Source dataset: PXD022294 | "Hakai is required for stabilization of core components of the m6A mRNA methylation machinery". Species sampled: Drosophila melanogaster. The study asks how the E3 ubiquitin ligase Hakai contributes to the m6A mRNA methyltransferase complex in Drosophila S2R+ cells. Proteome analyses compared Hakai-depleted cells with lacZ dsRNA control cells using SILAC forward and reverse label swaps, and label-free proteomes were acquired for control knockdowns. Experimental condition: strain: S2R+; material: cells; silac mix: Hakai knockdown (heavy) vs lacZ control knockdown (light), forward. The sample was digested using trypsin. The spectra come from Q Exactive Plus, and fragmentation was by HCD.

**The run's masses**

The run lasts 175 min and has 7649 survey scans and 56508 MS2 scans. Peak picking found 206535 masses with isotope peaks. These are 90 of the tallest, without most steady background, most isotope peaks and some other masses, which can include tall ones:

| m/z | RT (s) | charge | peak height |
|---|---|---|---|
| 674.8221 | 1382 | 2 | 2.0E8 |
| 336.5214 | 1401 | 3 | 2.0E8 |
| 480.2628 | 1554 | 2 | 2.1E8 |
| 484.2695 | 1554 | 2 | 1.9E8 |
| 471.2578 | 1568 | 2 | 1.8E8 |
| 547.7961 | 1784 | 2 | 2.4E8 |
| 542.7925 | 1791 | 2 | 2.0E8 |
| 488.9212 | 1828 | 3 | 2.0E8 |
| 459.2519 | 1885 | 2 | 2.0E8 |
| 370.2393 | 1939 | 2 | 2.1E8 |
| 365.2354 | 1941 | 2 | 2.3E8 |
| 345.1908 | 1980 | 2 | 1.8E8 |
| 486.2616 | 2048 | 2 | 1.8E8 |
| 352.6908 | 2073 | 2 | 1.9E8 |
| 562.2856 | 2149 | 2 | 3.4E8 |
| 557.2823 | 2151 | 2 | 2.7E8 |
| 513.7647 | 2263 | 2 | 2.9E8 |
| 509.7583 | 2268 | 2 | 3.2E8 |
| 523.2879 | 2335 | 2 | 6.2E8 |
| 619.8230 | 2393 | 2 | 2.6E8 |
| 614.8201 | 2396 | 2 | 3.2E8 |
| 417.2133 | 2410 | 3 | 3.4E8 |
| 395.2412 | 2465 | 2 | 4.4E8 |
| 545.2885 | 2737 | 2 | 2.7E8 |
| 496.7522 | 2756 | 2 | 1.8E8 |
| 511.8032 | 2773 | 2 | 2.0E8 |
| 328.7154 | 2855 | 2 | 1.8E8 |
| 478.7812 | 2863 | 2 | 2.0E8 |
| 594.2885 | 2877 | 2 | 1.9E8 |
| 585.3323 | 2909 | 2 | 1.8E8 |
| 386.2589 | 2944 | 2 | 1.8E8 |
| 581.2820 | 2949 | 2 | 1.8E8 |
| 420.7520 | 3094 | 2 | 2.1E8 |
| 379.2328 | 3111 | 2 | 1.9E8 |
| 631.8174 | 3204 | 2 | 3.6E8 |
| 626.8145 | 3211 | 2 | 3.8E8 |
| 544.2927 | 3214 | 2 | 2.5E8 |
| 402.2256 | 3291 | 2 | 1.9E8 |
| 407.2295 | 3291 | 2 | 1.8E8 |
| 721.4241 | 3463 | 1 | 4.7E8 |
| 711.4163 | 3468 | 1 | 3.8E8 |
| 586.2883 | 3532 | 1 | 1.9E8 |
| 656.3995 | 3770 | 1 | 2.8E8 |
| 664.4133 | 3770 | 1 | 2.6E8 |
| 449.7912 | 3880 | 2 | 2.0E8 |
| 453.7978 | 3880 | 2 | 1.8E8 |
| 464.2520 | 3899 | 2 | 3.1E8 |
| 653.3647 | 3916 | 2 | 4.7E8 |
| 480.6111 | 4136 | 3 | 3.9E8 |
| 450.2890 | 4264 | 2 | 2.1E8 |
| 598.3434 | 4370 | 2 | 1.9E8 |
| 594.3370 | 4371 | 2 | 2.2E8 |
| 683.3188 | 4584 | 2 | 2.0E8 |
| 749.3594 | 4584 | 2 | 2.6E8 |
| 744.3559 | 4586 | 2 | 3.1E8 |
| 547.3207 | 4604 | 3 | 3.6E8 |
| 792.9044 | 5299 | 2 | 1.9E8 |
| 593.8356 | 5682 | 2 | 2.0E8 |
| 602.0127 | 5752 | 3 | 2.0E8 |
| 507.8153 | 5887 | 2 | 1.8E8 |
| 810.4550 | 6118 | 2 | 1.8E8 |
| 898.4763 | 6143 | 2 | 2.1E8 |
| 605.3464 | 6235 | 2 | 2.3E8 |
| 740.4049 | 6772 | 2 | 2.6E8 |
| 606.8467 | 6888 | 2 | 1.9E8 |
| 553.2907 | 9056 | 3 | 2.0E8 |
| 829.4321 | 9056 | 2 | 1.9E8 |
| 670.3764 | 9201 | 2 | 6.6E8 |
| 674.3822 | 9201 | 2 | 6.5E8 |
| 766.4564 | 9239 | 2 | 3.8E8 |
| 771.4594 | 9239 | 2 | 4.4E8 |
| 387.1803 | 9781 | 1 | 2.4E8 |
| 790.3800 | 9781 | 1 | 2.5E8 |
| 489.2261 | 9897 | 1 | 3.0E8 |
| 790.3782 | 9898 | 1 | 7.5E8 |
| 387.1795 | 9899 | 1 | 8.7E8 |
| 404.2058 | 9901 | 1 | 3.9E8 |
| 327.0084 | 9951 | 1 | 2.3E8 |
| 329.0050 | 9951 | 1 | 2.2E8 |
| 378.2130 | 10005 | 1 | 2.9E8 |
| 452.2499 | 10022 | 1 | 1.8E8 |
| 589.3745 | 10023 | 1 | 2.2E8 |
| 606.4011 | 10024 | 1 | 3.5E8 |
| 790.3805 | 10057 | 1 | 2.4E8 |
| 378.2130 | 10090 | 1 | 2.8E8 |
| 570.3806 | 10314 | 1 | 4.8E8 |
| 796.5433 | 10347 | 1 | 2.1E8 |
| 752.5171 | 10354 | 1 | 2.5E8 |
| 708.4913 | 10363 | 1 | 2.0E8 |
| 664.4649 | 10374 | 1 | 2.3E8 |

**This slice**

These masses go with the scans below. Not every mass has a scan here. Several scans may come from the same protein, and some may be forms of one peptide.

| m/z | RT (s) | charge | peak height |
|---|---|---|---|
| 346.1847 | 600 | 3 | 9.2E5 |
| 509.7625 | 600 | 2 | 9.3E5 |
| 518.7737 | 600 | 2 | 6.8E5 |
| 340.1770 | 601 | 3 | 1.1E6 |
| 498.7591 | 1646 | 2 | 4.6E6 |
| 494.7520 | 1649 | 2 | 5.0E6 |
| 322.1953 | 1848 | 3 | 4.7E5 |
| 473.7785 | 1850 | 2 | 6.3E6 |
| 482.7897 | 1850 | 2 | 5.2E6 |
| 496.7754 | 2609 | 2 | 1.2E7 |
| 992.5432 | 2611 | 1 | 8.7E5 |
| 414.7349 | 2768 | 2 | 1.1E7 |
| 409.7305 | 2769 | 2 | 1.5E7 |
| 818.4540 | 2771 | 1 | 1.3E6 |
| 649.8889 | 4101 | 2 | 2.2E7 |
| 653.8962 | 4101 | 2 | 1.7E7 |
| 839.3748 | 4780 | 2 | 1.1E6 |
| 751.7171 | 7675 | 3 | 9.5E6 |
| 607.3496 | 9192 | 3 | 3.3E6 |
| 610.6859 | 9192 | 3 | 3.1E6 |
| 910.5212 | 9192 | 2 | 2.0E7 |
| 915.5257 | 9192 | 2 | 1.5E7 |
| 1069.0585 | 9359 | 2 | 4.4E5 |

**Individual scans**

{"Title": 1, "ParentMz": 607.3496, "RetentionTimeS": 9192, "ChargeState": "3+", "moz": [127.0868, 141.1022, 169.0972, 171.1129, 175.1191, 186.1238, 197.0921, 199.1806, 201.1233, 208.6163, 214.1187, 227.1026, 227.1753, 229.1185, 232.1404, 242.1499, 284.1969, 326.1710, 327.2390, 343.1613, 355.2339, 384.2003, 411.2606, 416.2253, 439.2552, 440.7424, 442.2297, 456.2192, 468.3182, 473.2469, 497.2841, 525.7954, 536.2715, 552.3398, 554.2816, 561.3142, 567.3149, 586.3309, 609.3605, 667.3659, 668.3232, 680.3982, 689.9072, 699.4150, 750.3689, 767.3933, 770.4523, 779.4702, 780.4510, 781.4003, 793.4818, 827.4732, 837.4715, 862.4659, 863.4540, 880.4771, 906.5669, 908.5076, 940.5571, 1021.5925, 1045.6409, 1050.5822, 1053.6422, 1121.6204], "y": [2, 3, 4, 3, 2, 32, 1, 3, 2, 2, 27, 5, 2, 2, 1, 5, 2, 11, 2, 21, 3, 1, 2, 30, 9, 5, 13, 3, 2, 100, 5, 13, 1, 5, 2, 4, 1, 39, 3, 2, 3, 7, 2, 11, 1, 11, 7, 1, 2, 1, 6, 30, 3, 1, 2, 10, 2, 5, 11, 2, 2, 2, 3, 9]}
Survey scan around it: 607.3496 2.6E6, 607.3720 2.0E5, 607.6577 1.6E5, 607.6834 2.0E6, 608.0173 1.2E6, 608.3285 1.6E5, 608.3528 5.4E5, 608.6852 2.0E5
Fragment assignments:
mz,ion
473.25,y5+
586.33,y6+
186.12,a2+
827.47,y9+
416.23,y4+
214.12,b2+
343.16,b3+
442.23,b4+
767.39,b7+
699.42,y7+
940.56,y10+
326.17,internal EVP
880.48,b8+
439.26,internal PEVI
1121.62,b11+
770.45,y8+
227.10,internal PE
242.15,internal IGA
552.34,internal PEVII
456.22,y5-NH3+
355.23,internal IIGA
1053.64,y11+
668.32,b6+
609.36,internal PEVIIG
171.11,internal IG
199.18,internal II-CO
1050.58,b10+
175.12,y1+
284.20,internal IIG
863.45,b8-NH3+
227.18,internal II
208.62,y4++
229.12,internal VE
201.12,internal VE-CO
689.91,y14++
862.47,b8-H2O+
197.09,b2-NH3+
232.14,y2+
750.37,b7-NH3+
Ranking:
- NVEVPEVIIGAILGPSGR, 99%

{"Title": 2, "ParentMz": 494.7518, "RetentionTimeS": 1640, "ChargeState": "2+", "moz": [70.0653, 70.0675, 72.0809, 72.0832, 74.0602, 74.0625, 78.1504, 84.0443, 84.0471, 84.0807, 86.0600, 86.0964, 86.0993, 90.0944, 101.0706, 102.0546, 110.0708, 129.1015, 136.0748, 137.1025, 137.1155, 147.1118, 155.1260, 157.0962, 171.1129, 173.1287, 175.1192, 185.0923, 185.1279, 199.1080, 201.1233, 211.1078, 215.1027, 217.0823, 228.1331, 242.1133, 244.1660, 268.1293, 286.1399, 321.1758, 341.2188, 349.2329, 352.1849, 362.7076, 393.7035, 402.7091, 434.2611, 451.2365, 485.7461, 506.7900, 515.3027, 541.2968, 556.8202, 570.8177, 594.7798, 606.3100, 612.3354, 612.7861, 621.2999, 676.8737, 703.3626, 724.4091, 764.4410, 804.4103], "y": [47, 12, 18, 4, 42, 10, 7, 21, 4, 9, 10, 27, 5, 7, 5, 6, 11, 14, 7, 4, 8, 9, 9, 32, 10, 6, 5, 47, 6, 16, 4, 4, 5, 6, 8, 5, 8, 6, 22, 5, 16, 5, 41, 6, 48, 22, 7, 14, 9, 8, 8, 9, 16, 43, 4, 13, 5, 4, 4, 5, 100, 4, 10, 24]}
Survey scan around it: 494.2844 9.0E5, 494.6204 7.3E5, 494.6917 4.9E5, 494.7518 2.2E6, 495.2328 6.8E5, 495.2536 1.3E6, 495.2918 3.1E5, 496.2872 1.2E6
Fragment assignments:
mz,ion
703.36,y7+
393.70,y8-H2O++
70.07,imm P
185.09,b2+
74.06,imm T
352.18,y7++
157.10,a2+
86.10,imm L/I
804.41,y8+
286.14,b3+
402.71,y8++
199.11,internal PT
129.10,y1-H2O+
451.24,y9++
606.31,y6+
171.11,internal PT-CO
84.08,imm K-NH3
147.11,y1+
485.75,precursor-H2O++
434.26,y4+
268.13,b3-H2O+
173.13,internal LS-CO
321.18,y3+
201.12,internal LS
Ranking:
- SPTPGDLSSK, 99%

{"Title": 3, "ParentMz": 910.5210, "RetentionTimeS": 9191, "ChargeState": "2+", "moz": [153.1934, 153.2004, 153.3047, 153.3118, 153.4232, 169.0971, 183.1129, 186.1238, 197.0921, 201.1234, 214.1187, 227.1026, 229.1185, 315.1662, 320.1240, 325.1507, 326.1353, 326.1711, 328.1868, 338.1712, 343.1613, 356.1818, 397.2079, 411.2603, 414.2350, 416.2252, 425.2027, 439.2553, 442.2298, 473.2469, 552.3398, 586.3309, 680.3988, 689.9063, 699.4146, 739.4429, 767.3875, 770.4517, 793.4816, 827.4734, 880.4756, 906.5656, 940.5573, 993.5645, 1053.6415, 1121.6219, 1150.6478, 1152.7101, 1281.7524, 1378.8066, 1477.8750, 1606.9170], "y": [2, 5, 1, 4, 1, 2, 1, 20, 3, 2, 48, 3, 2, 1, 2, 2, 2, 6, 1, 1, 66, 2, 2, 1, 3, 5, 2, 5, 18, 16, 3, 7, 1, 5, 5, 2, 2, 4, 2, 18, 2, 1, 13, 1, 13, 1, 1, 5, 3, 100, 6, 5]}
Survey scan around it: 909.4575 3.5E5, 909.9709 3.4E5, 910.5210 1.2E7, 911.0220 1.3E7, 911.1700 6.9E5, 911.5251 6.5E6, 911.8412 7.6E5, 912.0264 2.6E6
Same neutral mass as scan 1, in a different charge state and at about the same time. Shared peaks include that scan's y5+, y6+, y7+, y8+, y9+, y10+, y11+ and y14++.
Fragment assignments:
mz,ion
1378.81,y14+
343.16,b3+
214.12,b2+
186.12,a2+
827.47,y9+
442.23,b4+
473.25,y5+
940.56,y10+
1053.64,y11+
586.33,y6+
326.17,internal EVP
1477.88,y15+
416.23,y4+
439.26,internal PEVI
689.91,y14++
699.41,y7+
1606.92,y16+
1152.71,y12+
770.45,y8+
227.10,internal PE
414.24,a4+
552.34,internal PEVII
1281.75,y13+
197.09,b2-NH3+
229.12,internal VE
425.20,b4-NH3+
326.14,b3-NH3+
767.39,b7+
880.48,b8+
739.44,y15++
325.15,b3-H2O+
201.12,internal VE-CO
328.19,internal VEV
1121.62,b11+
993.56,b9+
315.17,a3+
Ranking:
- NVEVPEVIIGAILGPSGR, 99%

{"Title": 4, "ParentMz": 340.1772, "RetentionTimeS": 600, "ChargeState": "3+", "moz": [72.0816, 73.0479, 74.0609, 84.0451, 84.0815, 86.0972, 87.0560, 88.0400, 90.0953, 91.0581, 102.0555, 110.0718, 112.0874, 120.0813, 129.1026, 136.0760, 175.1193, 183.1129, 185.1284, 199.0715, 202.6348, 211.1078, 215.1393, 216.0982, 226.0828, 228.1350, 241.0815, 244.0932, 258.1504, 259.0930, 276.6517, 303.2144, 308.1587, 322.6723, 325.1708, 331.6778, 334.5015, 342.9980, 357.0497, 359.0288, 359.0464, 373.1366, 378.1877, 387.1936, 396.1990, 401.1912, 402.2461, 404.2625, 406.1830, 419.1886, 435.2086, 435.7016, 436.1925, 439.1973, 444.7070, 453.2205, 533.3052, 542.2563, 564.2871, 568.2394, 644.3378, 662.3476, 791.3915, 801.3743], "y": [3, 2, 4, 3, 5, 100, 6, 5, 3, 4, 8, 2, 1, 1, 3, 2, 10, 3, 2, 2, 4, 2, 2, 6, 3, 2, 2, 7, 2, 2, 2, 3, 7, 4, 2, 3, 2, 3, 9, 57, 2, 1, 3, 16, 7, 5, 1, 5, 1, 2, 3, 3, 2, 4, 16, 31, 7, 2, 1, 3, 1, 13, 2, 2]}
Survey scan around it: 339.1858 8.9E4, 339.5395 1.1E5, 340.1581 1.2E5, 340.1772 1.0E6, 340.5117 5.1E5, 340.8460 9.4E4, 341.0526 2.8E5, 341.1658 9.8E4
Fragment assignments:
mz,ion
86.10,imm L/I
453.22,y7++
444.71,y7-NH3++
387.19,y6-H2O++
662.35,y5+
175.12,y1+
102.06,imm E
533.31,y4+
244.09,internal NE
396.20,y6++
216.10,internal NE-CO
87.06,imm N
404.26,y3+
84.08,imm K-NH3
202.63,y3++
322.67,y5-H2O++
74.06,imm T
84.05,imm E-H2O
303.21,y2+
226.08,internal NE-H2O
331.68,y5++
334.50,precursor-NH3+++
228.14,b2+
258.15,y4-H2O++
791.39,y6+
211.11,b2-NH3+
241.08,internal EE-H2O
259.09,internal EE
373.14,internal NEE
112.09,imm R-NH3
644.34,y5-H2O+
Ranking:
- INEEETKR, 99%

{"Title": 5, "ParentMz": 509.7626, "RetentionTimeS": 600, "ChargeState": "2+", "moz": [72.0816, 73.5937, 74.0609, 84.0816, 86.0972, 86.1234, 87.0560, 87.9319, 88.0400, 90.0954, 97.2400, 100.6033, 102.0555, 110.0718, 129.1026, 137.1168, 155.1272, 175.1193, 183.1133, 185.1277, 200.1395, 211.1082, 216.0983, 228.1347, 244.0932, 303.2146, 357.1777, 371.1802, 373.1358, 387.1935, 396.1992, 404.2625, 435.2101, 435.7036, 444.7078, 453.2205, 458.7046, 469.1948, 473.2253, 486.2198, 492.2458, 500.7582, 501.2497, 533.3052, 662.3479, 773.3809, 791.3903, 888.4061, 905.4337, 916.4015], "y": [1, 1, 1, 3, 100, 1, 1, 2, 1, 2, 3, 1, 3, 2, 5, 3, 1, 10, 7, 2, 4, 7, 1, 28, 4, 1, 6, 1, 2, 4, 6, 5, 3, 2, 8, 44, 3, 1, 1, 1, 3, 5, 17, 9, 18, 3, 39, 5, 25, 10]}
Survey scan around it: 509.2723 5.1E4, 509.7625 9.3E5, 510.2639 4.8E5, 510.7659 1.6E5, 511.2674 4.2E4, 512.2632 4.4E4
Same neutral mass as scan 4, in a different charge state and at about the same time. Recurring here: scan 4's y1+, y2+, y3+, y4+, y5+, y6+, y6++ and y7++.
Fragment assignments:
mz,ion
86.10,imm L/I
453.22,y7++
791.39,y6+
228.13,b2+
905.43,y7+
662.35,y5+
501.25,precursor-NH3++
175.12,y1+
533.31,y4+
444.71,y7-NH3++
211.11,b2-NH3+
357.18,b3+
396.20,y6++
888.41,y7-NH3+
404.26,y3+
500.76,precursor-H2O++
244.09,internal NE
387.19,y6-H2O++
200.14,a2+
773.38,y6-H2O+
102.06,imm E
84.08,imm K-NH3
373.14,internal NEE
74.06,imm T
216.10,internal NE-CO
303.21,y2+
486.22,b4+
469.19,b4-NH3+
87.06,imm N
Ranking:
- INEEETKR, 99%

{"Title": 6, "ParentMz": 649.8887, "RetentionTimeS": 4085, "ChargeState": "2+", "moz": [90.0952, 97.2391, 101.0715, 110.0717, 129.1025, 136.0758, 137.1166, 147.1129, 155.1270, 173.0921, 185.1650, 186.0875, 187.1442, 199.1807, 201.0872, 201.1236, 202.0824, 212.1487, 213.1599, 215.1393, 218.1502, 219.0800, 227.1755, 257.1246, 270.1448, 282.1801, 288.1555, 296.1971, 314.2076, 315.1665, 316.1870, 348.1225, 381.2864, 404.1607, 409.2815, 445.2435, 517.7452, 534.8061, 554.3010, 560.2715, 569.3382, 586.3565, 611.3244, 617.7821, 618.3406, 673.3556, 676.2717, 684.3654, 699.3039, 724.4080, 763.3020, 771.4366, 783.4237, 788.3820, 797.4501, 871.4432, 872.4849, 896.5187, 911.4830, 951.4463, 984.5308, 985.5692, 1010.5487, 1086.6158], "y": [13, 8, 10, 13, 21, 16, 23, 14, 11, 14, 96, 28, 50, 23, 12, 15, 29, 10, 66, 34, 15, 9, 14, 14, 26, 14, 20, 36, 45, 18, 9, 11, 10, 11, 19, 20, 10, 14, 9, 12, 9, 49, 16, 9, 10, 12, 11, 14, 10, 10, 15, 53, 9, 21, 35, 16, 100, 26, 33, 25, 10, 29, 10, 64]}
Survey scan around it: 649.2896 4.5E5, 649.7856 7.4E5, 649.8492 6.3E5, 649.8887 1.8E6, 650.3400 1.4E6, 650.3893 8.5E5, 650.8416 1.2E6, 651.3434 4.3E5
Fragment assignments:
mz,ion
872.48,y9+
185.17,a2+
213.16,b2+
1086.62,y11+
771.44,y8+
187.14,internal TI-CO
586.36,y6+
314.21,b3+
296.20,b3-H2O+
215.14,internal TI
985.57,y10+
186.09,internal GQ
129.10,y1-H2O+
409.28,b4-H2O+
201.12,y2-NH3+
218.15,y2+
534.81,y11-H2O++
147.11,y1+
101.07,imm Q
316.19,internal TIT
Ranking:
- IVTITGQPSAIAK, 99%

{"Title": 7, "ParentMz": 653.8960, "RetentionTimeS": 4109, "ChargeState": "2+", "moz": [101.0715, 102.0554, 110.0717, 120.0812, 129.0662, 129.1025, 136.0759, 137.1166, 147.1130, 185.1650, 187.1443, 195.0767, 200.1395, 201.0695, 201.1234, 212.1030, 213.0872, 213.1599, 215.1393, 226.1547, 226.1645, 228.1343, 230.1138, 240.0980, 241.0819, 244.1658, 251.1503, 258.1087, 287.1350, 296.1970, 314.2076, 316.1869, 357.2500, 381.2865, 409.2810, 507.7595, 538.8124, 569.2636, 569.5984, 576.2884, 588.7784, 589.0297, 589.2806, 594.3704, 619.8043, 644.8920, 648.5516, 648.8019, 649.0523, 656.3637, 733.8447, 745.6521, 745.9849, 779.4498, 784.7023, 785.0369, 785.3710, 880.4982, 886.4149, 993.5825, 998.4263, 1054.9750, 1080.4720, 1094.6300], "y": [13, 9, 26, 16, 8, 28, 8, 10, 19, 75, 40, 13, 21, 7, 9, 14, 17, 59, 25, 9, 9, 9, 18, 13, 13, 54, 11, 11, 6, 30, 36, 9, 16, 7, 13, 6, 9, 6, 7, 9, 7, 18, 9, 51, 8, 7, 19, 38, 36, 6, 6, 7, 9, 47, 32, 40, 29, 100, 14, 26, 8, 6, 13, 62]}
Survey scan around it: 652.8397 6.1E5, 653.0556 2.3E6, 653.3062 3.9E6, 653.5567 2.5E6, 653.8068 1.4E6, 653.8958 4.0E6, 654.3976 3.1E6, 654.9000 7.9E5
Compared with scan 6, the neutral mass is about 8.01 Da heavier. Recurring here: that scan's b2+ and b3+. Moved by the same mass: scan 6's y2+ to 226.16, y6+ to 594.37, y8+ to 779.45, y9+ to 880.50, y10+ to 993.58.
Fragment assignments:
mz,ion
880.50,y9+
185.17,a2+
1094.63,y11+
213.16,b2+
594.37,y6+
779.45,y8+
314.21,b3+
296.20,b3-H2O+
993.58,y10+
409.28,b4-H2O+
101.07,imm Q
137.12,y1-H2O+
316.19,internal TIT
226.16,y2+
538.81,y11-H2O++
644.89,precursor-H2O++
287.14,internal TGQ
Ranking:
- IVTITGQPSAIAK(+8), 99%

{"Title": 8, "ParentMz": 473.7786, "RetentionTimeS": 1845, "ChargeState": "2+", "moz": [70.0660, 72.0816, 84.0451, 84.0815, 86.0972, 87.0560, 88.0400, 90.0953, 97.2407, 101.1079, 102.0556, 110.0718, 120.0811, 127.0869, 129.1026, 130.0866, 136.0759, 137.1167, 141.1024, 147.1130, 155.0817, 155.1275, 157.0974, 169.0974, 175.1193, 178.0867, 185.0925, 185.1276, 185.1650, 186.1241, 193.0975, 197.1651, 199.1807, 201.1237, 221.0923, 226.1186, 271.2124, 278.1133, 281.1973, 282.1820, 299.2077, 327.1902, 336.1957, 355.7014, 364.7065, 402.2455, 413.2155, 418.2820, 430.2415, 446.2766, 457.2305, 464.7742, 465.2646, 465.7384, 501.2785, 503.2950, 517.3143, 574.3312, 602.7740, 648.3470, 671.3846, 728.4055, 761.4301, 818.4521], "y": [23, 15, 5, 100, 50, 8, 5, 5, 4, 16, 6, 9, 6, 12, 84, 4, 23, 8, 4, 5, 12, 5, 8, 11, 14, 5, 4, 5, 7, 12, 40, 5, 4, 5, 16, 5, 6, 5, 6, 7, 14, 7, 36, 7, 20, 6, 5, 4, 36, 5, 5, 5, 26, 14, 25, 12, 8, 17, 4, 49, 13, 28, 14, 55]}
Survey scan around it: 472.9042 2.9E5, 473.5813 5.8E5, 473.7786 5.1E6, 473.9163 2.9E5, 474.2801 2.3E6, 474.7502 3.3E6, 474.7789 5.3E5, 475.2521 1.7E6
Fragment assignments:
mz,ion
84.08,imm K-NH3
818.45,y8+
86.10,imm L/I
648.35,y6+
336.20,b7++
430.24,y4+
465.26,precursor-NH3++
501.28,y5+
70.07,imm P
101.11,a1+
299.21,b3+
761.43,y7+
175.12,y1+
671.38,b7+
186.12,b2+
155.08,internal PG
127.09,internal PG-CO
169.10,b2-NH3+
517.31,b5+
282.18,b3-NH3+
327.19,b7-H2O++
281.20,b3-H2O+
120.08,imm F
271.21,a3+
464.77,precursor-H2O++
226.12,internal APG
413.22,y4-NH3+
446.28,b4+
418.28,a4+
Ranking:
- KGIFAPGTR, 99%
Likely co-fragmented peptide: GYGPATQVR [z=2] - b2+ 221.09, b3+ 278.11, y3+ 402.25, y4+ 503.30, y5+ 574.33, y7+ 728.41

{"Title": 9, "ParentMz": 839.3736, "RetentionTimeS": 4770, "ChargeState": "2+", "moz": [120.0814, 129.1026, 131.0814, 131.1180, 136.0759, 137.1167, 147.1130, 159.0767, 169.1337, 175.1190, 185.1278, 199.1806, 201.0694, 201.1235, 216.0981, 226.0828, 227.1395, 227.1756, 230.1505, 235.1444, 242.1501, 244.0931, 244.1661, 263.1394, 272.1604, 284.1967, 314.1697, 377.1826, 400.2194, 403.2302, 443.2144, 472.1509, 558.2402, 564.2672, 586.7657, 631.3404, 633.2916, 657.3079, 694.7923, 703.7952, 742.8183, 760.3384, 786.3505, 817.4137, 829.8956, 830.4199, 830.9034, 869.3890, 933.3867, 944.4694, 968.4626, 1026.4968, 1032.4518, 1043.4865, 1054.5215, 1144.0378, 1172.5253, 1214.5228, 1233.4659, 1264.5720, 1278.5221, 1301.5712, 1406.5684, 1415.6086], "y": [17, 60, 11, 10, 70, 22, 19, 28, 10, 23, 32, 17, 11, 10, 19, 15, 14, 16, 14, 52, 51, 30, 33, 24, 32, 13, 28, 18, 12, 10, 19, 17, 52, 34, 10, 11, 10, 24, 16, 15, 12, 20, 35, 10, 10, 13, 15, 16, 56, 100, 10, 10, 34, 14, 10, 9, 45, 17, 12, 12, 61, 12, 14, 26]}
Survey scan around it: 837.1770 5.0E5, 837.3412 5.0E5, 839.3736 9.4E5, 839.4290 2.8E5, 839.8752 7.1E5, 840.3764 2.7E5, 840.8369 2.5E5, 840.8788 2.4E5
Fragment assignments:
mz,ion
944.47,y8+
136.08,imm Y
235.14,a2+
1172.53,y9+
1415.61,y11+
263.14,b2+
175.12,y1+
443.21,internal DEVV
377.18,b3+
472.15,internal NEC(nem)
1301.57,y10+
631.34,y5+
403.23,y3+
586.77,y9++
Ranking:
- YVNEC(nem)PTDEVVER, 99%

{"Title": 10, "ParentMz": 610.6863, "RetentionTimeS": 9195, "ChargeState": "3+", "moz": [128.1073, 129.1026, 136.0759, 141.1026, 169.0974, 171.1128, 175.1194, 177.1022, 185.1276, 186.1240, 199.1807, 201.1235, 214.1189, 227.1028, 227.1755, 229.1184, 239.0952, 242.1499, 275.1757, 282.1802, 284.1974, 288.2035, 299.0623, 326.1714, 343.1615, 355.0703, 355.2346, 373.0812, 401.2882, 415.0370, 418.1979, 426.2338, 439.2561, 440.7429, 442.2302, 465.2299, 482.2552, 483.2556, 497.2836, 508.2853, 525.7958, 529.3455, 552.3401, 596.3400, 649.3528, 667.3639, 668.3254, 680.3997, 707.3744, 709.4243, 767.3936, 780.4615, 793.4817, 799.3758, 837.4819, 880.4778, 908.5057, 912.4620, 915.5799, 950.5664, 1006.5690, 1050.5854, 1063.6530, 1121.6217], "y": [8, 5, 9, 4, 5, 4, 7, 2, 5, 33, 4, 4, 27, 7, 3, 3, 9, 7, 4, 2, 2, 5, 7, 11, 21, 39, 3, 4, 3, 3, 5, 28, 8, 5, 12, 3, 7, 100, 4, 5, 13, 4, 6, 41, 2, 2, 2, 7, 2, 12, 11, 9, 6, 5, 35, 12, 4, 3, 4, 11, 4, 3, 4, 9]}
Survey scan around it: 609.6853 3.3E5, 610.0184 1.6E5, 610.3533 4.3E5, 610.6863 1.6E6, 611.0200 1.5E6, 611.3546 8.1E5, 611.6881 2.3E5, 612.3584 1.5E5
Relative to scan 3, this peptide measures about 10.01 Da heavier. Recurring here: scan 3's b2+, b3+, b4+, b7+, b8+ and b11+. Moved by the same mass: that scan's y4+ to 426.23, y5+ to 483.26, y6+ to 596.34, y7+ to 709.42, y8+ to 780.46.
Fragment assignments:
mz,ion
483.26,y5+
596.34,y6+
837.48,y9+
186.12,a2+
426.23,y4+
214.12,b2+
343.16,b3+
709.42,y7+
880.48,b8+
442.23,b4+
950.57,y10+
326.17,internal EVP
767.39,b7+
780.46,y8+
1121.62,b11+
439.26,internal PEVI
242.15,y2+
227.10,internal PE
552.34,internal PEVII
185.13,y1+
171.11,internal IG
199.18,internal II-CO
1063.65,y11+
201.12,internal VE-CO
355.23,internal IIGA
1050.59,b10+
229.12,internal VE
227.18,internal II
284.20,internal IIG
668.33,b6+
Ranking:
- NVEVPEVIIGAILGPSGR(+10), 99%

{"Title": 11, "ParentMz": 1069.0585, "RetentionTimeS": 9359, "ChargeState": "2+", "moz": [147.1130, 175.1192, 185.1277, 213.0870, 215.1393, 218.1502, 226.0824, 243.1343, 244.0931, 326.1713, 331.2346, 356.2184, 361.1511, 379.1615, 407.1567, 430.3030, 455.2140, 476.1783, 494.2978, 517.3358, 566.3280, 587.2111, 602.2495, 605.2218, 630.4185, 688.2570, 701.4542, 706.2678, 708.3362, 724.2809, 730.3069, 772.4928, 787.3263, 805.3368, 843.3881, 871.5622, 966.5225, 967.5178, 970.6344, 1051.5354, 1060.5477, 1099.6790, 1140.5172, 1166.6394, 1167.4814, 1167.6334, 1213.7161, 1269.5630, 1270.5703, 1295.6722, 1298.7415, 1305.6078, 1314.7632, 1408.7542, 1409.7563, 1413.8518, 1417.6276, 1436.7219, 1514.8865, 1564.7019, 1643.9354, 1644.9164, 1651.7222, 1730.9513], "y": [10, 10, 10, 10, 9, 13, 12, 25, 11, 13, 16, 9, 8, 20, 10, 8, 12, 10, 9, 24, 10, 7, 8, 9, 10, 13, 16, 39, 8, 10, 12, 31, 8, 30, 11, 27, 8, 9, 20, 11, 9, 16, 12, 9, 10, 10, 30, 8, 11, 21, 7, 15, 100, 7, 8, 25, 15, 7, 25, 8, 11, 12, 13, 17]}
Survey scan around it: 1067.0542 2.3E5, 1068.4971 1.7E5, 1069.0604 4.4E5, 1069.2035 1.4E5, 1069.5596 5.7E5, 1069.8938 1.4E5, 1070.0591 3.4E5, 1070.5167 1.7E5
Fragment assignments:
mz,ion
1314.76,y13+
706.27,b7-H2O+
772.49,y8+
805.34,b8-H2O+
1213.72,y12+
871.56,y9+
1514.89,y15+
517.34,y5+
970.63,y10+
379.16,a4+
1730.95,y17+
331.23,y3+
701.45,y7+
1099.68,y11+
218.15,y2+
226.08,b3-H2O+
1643.94,y16+
244.09,b3+
630.42,y6+
407.16,b4+
724.28,b7+
147.11,y1+
185.13,internal AL
1167.48,b11+
476.18,b5-H2O+
605.22,b6-H2O+
967.52,y19-NH3++
1060.55,precursor-NH3++
430.30,y4+
Ranking:
- (ac)-GSGYSETVTNEVVAALSVLAK, 70%

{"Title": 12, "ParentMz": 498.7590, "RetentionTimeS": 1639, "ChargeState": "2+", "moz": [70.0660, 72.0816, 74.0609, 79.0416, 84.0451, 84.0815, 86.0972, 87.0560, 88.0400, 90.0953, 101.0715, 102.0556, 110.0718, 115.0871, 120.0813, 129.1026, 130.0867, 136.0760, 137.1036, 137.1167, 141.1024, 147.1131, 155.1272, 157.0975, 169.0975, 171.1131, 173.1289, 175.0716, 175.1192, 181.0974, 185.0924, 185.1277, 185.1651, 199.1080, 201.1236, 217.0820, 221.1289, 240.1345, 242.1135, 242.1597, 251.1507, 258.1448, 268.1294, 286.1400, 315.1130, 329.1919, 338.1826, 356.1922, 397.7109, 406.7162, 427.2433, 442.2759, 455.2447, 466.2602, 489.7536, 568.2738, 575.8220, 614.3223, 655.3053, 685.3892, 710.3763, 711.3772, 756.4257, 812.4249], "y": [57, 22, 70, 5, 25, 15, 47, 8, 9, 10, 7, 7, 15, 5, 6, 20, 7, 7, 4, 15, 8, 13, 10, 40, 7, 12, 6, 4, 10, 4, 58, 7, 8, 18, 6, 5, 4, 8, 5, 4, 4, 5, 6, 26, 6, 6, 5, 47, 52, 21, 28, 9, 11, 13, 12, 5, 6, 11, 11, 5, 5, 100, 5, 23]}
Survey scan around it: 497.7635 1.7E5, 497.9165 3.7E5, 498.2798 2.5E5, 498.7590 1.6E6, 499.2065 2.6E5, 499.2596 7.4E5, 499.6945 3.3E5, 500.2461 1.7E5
Compared with scan 2, the neutral mass is about 8.01 Da heavier. Recurring here: that scan's b2+ and b3+. Moved by the same mass: that scan's y1+ to 155.13, y3+ to 329.19, y4+ to 442.28, y6+ to 614.32, y7+ to 711.38.
Fragment assignments:
mz,ion
711.38,y7+
74.06,imm T
185.09,b2+
70.07,imm P
397.71,y8-H2O++
86.10,imm L/I
356.19,y7++
157.10,a2+
286.14,b3+
812.42,y8+
406.72,y8++
199.11,internal PT
137.12,y1-H2O+
171.11,internal PT-CO
489.75,precursor-H2O++
455.24,y9++
614.32,y6+
155.13,y1+
88.04,imm D
442.28,y4+
268.13,b3-H2O+
173.13,internal LS-CO
329.19,y3+
201.12,internal LS
258.14,a3+
175.07,internal SS
242.16,y2+
181.10,internal PT-H2O
Ranking:
- SPTPGDLSSK(+8), 99%

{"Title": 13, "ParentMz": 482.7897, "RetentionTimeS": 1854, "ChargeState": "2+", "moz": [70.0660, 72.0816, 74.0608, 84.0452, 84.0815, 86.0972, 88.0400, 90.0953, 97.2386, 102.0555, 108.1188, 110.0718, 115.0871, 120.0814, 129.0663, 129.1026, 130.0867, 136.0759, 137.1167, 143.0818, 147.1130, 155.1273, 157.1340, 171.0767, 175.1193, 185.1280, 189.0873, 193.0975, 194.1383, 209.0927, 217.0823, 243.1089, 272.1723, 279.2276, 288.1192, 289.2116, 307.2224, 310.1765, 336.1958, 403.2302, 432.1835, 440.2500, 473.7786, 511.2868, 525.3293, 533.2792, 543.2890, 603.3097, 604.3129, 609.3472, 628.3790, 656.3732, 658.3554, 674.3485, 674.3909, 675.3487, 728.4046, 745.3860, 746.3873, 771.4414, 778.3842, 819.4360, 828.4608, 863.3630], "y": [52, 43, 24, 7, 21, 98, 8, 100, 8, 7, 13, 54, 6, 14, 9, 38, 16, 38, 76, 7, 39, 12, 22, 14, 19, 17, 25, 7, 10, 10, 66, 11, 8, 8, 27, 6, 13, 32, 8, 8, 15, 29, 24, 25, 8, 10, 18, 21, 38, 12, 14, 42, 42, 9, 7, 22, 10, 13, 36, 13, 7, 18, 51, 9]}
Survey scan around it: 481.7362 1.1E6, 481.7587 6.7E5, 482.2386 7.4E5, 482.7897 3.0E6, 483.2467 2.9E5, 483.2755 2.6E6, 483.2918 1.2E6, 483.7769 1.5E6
Fragment assignments:
mz,ion
86.10,imm L/I
70.07,imm P
828.46,y8+
658.36,y6+
440.25,y4+
511.29,y5+
74.06,imm T
185.13,y1+
120.08,imm F
307.22,b3+
771.44,y7+
194.14,b2+
279.23,a3+
525.33,b5+
289.21,b3-H2O+
Ranking:
- K(+8)GIFAPGTR(+10), 99%

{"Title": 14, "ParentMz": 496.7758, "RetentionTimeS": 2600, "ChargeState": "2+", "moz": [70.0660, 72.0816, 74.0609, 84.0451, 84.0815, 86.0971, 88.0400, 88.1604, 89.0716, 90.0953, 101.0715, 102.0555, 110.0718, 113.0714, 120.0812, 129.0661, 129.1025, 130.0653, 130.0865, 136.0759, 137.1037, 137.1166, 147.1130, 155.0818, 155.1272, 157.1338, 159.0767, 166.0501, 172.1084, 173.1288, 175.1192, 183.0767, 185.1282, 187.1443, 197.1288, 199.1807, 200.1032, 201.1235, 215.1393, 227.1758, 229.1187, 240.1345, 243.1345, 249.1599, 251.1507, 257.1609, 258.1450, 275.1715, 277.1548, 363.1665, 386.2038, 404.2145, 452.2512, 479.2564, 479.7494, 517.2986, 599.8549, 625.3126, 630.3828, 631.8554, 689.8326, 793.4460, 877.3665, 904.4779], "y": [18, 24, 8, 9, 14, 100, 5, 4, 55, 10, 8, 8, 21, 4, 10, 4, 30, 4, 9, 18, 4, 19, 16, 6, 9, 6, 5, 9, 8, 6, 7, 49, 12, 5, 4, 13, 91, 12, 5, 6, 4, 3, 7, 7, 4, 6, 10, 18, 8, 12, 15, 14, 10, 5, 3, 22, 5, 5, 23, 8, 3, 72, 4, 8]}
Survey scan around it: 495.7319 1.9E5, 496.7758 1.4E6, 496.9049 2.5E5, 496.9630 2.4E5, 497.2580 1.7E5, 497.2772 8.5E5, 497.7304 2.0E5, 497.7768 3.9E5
Fragment assignments:
mz,ion
86.10,imm L/I
200.10,b2+
793.45,y6+
183.08,b2-NH3+
129.10,y1-H2O+
630.38,y5+
517.30,y4+
275.17,y2+
136.08,imm Y
147.11,y1+
386.20,y3-H2O+
404.21,y3+
84.08,imm K-NH3
199.18,internal LI-CO
363.17,b3+
258.15,y2-NH3+
452.25,y7-H2O++
84.05,imm E-H2O
130.09,y1-NH3+
102.06,imm E
904.48,y7-NH3+
101.07,imm Q
277.15,internal YL
172.11,a2+
249.16,internal YL-CO
243.13,internal IE
257.16,y2-H2O+
227.18,internal LI
215.14,internal IE-CO
Ranking:
- AQYLIEQK, 99%

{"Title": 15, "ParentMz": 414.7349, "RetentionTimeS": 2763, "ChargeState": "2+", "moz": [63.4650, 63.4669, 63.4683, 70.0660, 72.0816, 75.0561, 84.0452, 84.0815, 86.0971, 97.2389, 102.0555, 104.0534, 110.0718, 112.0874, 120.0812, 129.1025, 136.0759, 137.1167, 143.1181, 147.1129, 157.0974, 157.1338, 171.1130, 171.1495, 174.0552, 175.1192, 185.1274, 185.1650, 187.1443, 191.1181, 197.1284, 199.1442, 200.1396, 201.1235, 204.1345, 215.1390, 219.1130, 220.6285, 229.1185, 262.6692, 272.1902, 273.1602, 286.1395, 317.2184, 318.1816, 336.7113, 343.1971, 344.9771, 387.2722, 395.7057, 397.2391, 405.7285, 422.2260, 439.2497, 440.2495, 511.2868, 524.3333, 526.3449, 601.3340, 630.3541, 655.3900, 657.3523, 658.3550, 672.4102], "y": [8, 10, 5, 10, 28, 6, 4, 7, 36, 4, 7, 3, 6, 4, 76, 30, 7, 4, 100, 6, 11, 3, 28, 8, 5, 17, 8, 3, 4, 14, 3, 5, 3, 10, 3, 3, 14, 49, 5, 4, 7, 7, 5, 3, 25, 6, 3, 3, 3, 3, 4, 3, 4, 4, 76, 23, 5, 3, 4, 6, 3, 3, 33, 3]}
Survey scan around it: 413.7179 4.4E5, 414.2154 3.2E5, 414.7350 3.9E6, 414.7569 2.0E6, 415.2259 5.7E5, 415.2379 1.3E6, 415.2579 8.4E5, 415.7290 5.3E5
Against scan 13, this peptide measures about 136.11 Da lighter. The peaks in common include scan 13's y1+, y4+, y5+ and y6+. Moved by the same mass: scan 13's b3+ to 171.11 (b2+ here).
Fragment assignments:
mz,ion
143.12,a2+
440.25,y4+
120.08,imm F
220.63,y4++
86.10,imm L/I
658.36,y6+
171.11,b2+
318.18,b3+
511.29,y5+
191.12,internal FA-CO
219.11,internal FA
70.07,imm P
185.13,y1+
343.20,y3+
405.73,precursor-H2O++
Ranking:
- GIFAPGTR(+10), 98%

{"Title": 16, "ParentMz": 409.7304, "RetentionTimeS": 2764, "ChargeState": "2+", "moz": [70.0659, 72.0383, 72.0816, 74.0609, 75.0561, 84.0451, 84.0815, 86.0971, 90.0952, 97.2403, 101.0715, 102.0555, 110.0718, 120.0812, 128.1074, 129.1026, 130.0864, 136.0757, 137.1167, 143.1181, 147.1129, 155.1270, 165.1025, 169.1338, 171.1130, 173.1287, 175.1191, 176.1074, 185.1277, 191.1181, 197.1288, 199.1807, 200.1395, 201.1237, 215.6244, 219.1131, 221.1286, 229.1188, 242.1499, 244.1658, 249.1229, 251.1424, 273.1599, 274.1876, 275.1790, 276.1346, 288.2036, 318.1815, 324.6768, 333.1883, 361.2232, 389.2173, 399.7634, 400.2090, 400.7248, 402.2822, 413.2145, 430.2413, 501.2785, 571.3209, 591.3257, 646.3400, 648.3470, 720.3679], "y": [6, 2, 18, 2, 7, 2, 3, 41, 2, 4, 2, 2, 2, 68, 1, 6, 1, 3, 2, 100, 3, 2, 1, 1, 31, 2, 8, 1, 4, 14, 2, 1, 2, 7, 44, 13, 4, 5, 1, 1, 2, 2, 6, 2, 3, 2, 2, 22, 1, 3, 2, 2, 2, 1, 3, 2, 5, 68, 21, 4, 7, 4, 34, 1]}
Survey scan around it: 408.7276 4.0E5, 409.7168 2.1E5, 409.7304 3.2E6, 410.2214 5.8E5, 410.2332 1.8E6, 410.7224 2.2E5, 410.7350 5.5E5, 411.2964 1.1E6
Relative to scan 15, this peptide measures about 10.01 Da lighter. The peaks in common include that scan's b2+ and b3+. Moved by the same mass, divided by the ion's charge: scan 15's y1+ to 175.12, y3+ to 333.19, y4+ to 430.24, y4++ to 215.62, y5+ to 501.28.
Fragment assignments:
mz,ion
143.12,a2+
120.08,imm F
430.24,y4+
215.62,y4++
86.10,imm L/I
648.35,y6+
171.11,b2+
318.18,b3+
501.28,y5+
191.12,internal FA-CO
219.11,internal FA
175.12,y1+
70.07,imm P
413.21,y4-NH3+
400.72,precursor-H2O++
333.19,y3+
361.22,a4+
389.22,b4+
74.06,imm T
251.14,y5++
324.68,y6++
Ranking:
- GIFAPGTR, 95%

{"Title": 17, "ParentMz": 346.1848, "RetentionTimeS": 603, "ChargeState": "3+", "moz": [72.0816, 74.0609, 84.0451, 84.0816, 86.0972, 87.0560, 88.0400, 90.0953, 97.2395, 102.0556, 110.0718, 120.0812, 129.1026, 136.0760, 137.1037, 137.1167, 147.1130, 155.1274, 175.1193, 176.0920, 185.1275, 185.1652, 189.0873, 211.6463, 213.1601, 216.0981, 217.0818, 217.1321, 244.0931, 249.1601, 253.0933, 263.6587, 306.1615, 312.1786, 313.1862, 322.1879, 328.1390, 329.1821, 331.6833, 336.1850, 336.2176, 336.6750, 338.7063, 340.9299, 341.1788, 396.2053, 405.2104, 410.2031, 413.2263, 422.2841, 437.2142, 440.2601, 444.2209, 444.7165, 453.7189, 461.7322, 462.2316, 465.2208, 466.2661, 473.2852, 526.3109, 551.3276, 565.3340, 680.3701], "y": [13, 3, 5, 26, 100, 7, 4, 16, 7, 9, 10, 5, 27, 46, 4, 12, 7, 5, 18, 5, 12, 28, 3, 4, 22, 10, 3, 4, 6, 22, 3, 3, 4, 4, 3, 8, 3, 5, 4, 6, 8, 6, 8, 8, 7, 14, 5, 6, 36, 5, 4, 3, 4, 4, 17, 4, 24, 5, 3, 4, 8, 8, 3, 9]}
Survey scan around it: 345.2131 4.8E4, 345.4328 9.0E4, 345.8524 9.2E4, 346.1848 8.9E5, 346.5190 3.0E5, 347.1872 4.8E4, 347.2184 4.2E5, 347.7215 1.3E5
Against scan 5, this peptide measures about 18.02 Da heavier. Shifted by that mass, divided by the ion's charge: scan 5's y3+ to 422.28, y4+ to 551.33, y5+ to 680.37, y6++ to 405.21, y7++ to 462.23.
Fragment assignments:
mz,ion
86.10,imm L/I
462.23,y7++
453.72,y7-NH3++
396.21,y6-H2O++
185.13,y1+
680.37,y5+
102.06,imm E
551.33,y4+
87.06,imm N
329.18,a3+
422.28,y3+
405.21,y6++
84.05,imm E-H2O
331.68,y5-H2O++
211.65,y3++
74.06,imm T
Ranking:
- INEEETK(+8)R(+10), 99%

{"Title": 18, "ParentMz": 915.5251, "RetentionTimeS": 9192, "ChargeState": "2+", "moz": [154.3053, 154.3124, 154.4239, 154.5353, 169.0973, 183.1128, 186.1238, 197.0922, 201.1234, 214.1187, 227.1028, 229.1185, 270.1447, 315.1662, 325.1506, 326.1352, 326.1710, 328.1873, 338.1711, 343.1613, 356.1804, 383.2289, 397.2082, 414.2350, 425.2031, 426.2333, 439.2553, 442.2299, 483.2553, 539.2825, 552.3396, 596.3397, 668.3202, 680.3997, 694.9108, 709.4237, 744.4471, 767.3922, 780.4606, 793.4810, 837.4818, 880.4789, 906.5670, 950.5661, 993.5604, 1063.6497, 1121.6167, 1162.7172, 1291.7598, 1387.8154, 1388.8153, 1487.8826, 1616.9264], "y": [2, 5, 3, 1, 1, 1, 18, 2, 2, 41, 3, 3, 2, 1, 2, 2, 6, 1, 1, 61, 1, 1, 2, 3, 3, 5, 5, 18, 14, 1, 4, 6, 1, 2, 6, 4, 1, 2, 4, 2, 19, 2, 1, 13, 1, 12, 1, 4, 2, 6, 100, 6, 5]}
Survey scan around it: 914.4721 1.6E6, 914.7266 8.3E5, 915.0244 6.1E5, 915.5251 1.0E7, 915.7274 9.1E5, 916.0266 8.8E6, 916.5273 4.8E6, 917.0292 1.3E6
Same neutral mass as scan 10, at another charge and at about the same time. Shared peaks include scan 10's y4+, y5+, y6+, y7+, y8+, y9+, y10+ and y11+.
Fragment assignments:
mz,ion
1388.82,y14+
343.16,b3+
214.12,b2+
837.48,y9+
186.12,a2+
442.23,b4+
483.26,y5+
950.57,y10+
1063.65,y11+
596.34,y6+
694.91,y14++
1487.88,y15+
326.17,internal EVP
439.26,internal PEVI
426.23,y4+
1616.93,y16+
709.42,y7+
780.46,y8+
1162.72,y12+
552.34,internal PEVII
414.24,a4+
227.10,internal PE
425.20,b4-NH3+
229.12,internal VE
1291.76,y13+
197.09,b2-NH3+
767.39,b7+
201.12,internal VE-CO
326.14,b3-NH3+
325.15,b3-H2O+
880.48,b8+
744.45,y15++
1121.62,b11+
993.56,b9+
328.19,internal VEV
539.28,b5+
315.17,a3+
668.32,b6+
Ranking:
- NVEVPEVIIGAILGPSGR(+10), 99%

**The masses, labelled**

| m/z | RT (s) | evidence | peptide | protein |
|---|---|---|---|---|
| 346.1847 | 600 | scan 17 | INEEETK(+8)R(+10) | ps |
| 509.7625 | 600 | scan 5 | INEEETKR | ps |
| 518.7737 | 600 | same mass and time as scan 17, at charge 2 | INEEETK(+8)R(+10) | ps |
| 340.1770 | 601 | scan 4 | INEEETKR | ps |
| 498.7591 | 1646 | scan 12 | SPTPGDLSSK(+8) | ps |
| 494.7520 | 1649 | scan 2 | SPTPGDLSSK | ps |
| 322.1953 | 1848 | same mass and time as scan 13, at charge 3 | K(+8)GIFAPGTR(+10) | ps |
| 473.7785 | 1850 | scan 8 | KGIFAPGTR | ps |
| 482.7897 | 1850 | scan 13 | K(+8)GIFAPGTR(+10) | ps |
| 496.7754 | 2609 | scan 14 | AQYLIEQK | ps |
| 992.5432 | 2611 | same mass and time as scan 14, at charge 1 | AQYLIEQK | ps |
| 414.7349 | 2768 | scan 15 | GIFAPGTR(+10) | ps |
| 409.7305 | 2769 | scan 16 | GIFAPGTR | ps |
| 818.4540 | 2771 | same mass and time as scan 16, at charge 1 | GIFAPGTR | ps |
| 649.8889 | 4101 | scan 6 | IVTITGQPSAIAK | ps |
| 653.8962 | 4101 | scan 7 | IVTITGQPSAIAK(+8) | ps |
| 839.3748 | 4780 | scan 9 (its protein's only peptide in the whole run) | YVNEC(nem)PTDEVVER | sowah (rests on one peptide) |
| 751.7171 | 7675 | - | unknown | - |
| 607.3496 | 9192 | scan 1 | NVEVPEVIIGAILGPSGR | ps |
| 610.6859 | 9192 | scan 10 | NVEVPEVIIGAILGPSGR(+10) | ps |
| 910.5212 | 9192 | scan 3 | NVEVPEVIIGAILGPSGR | ps |
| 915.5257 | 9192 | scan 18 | NVEVPEVIIGAILGPSGR(+10) | ps |
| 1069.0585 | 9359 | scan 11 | (ac)-GSGYSETVTNEVVAALSVLAK (uncertain) | ps, if the peptide is right |

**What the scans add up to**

- Scans 1, 2, 3, 4, 5, 6, 7, 8, 10, 12, 13, 14, 15, 16, 17 and 18: 7 peptides of RNA-binding protein Pasilla (ps, A0A0B4KGY6). These scans cover residues 682-691, 695-712, 730-738 and 741-769 of its 780 residues. Scan 11 may belong here too.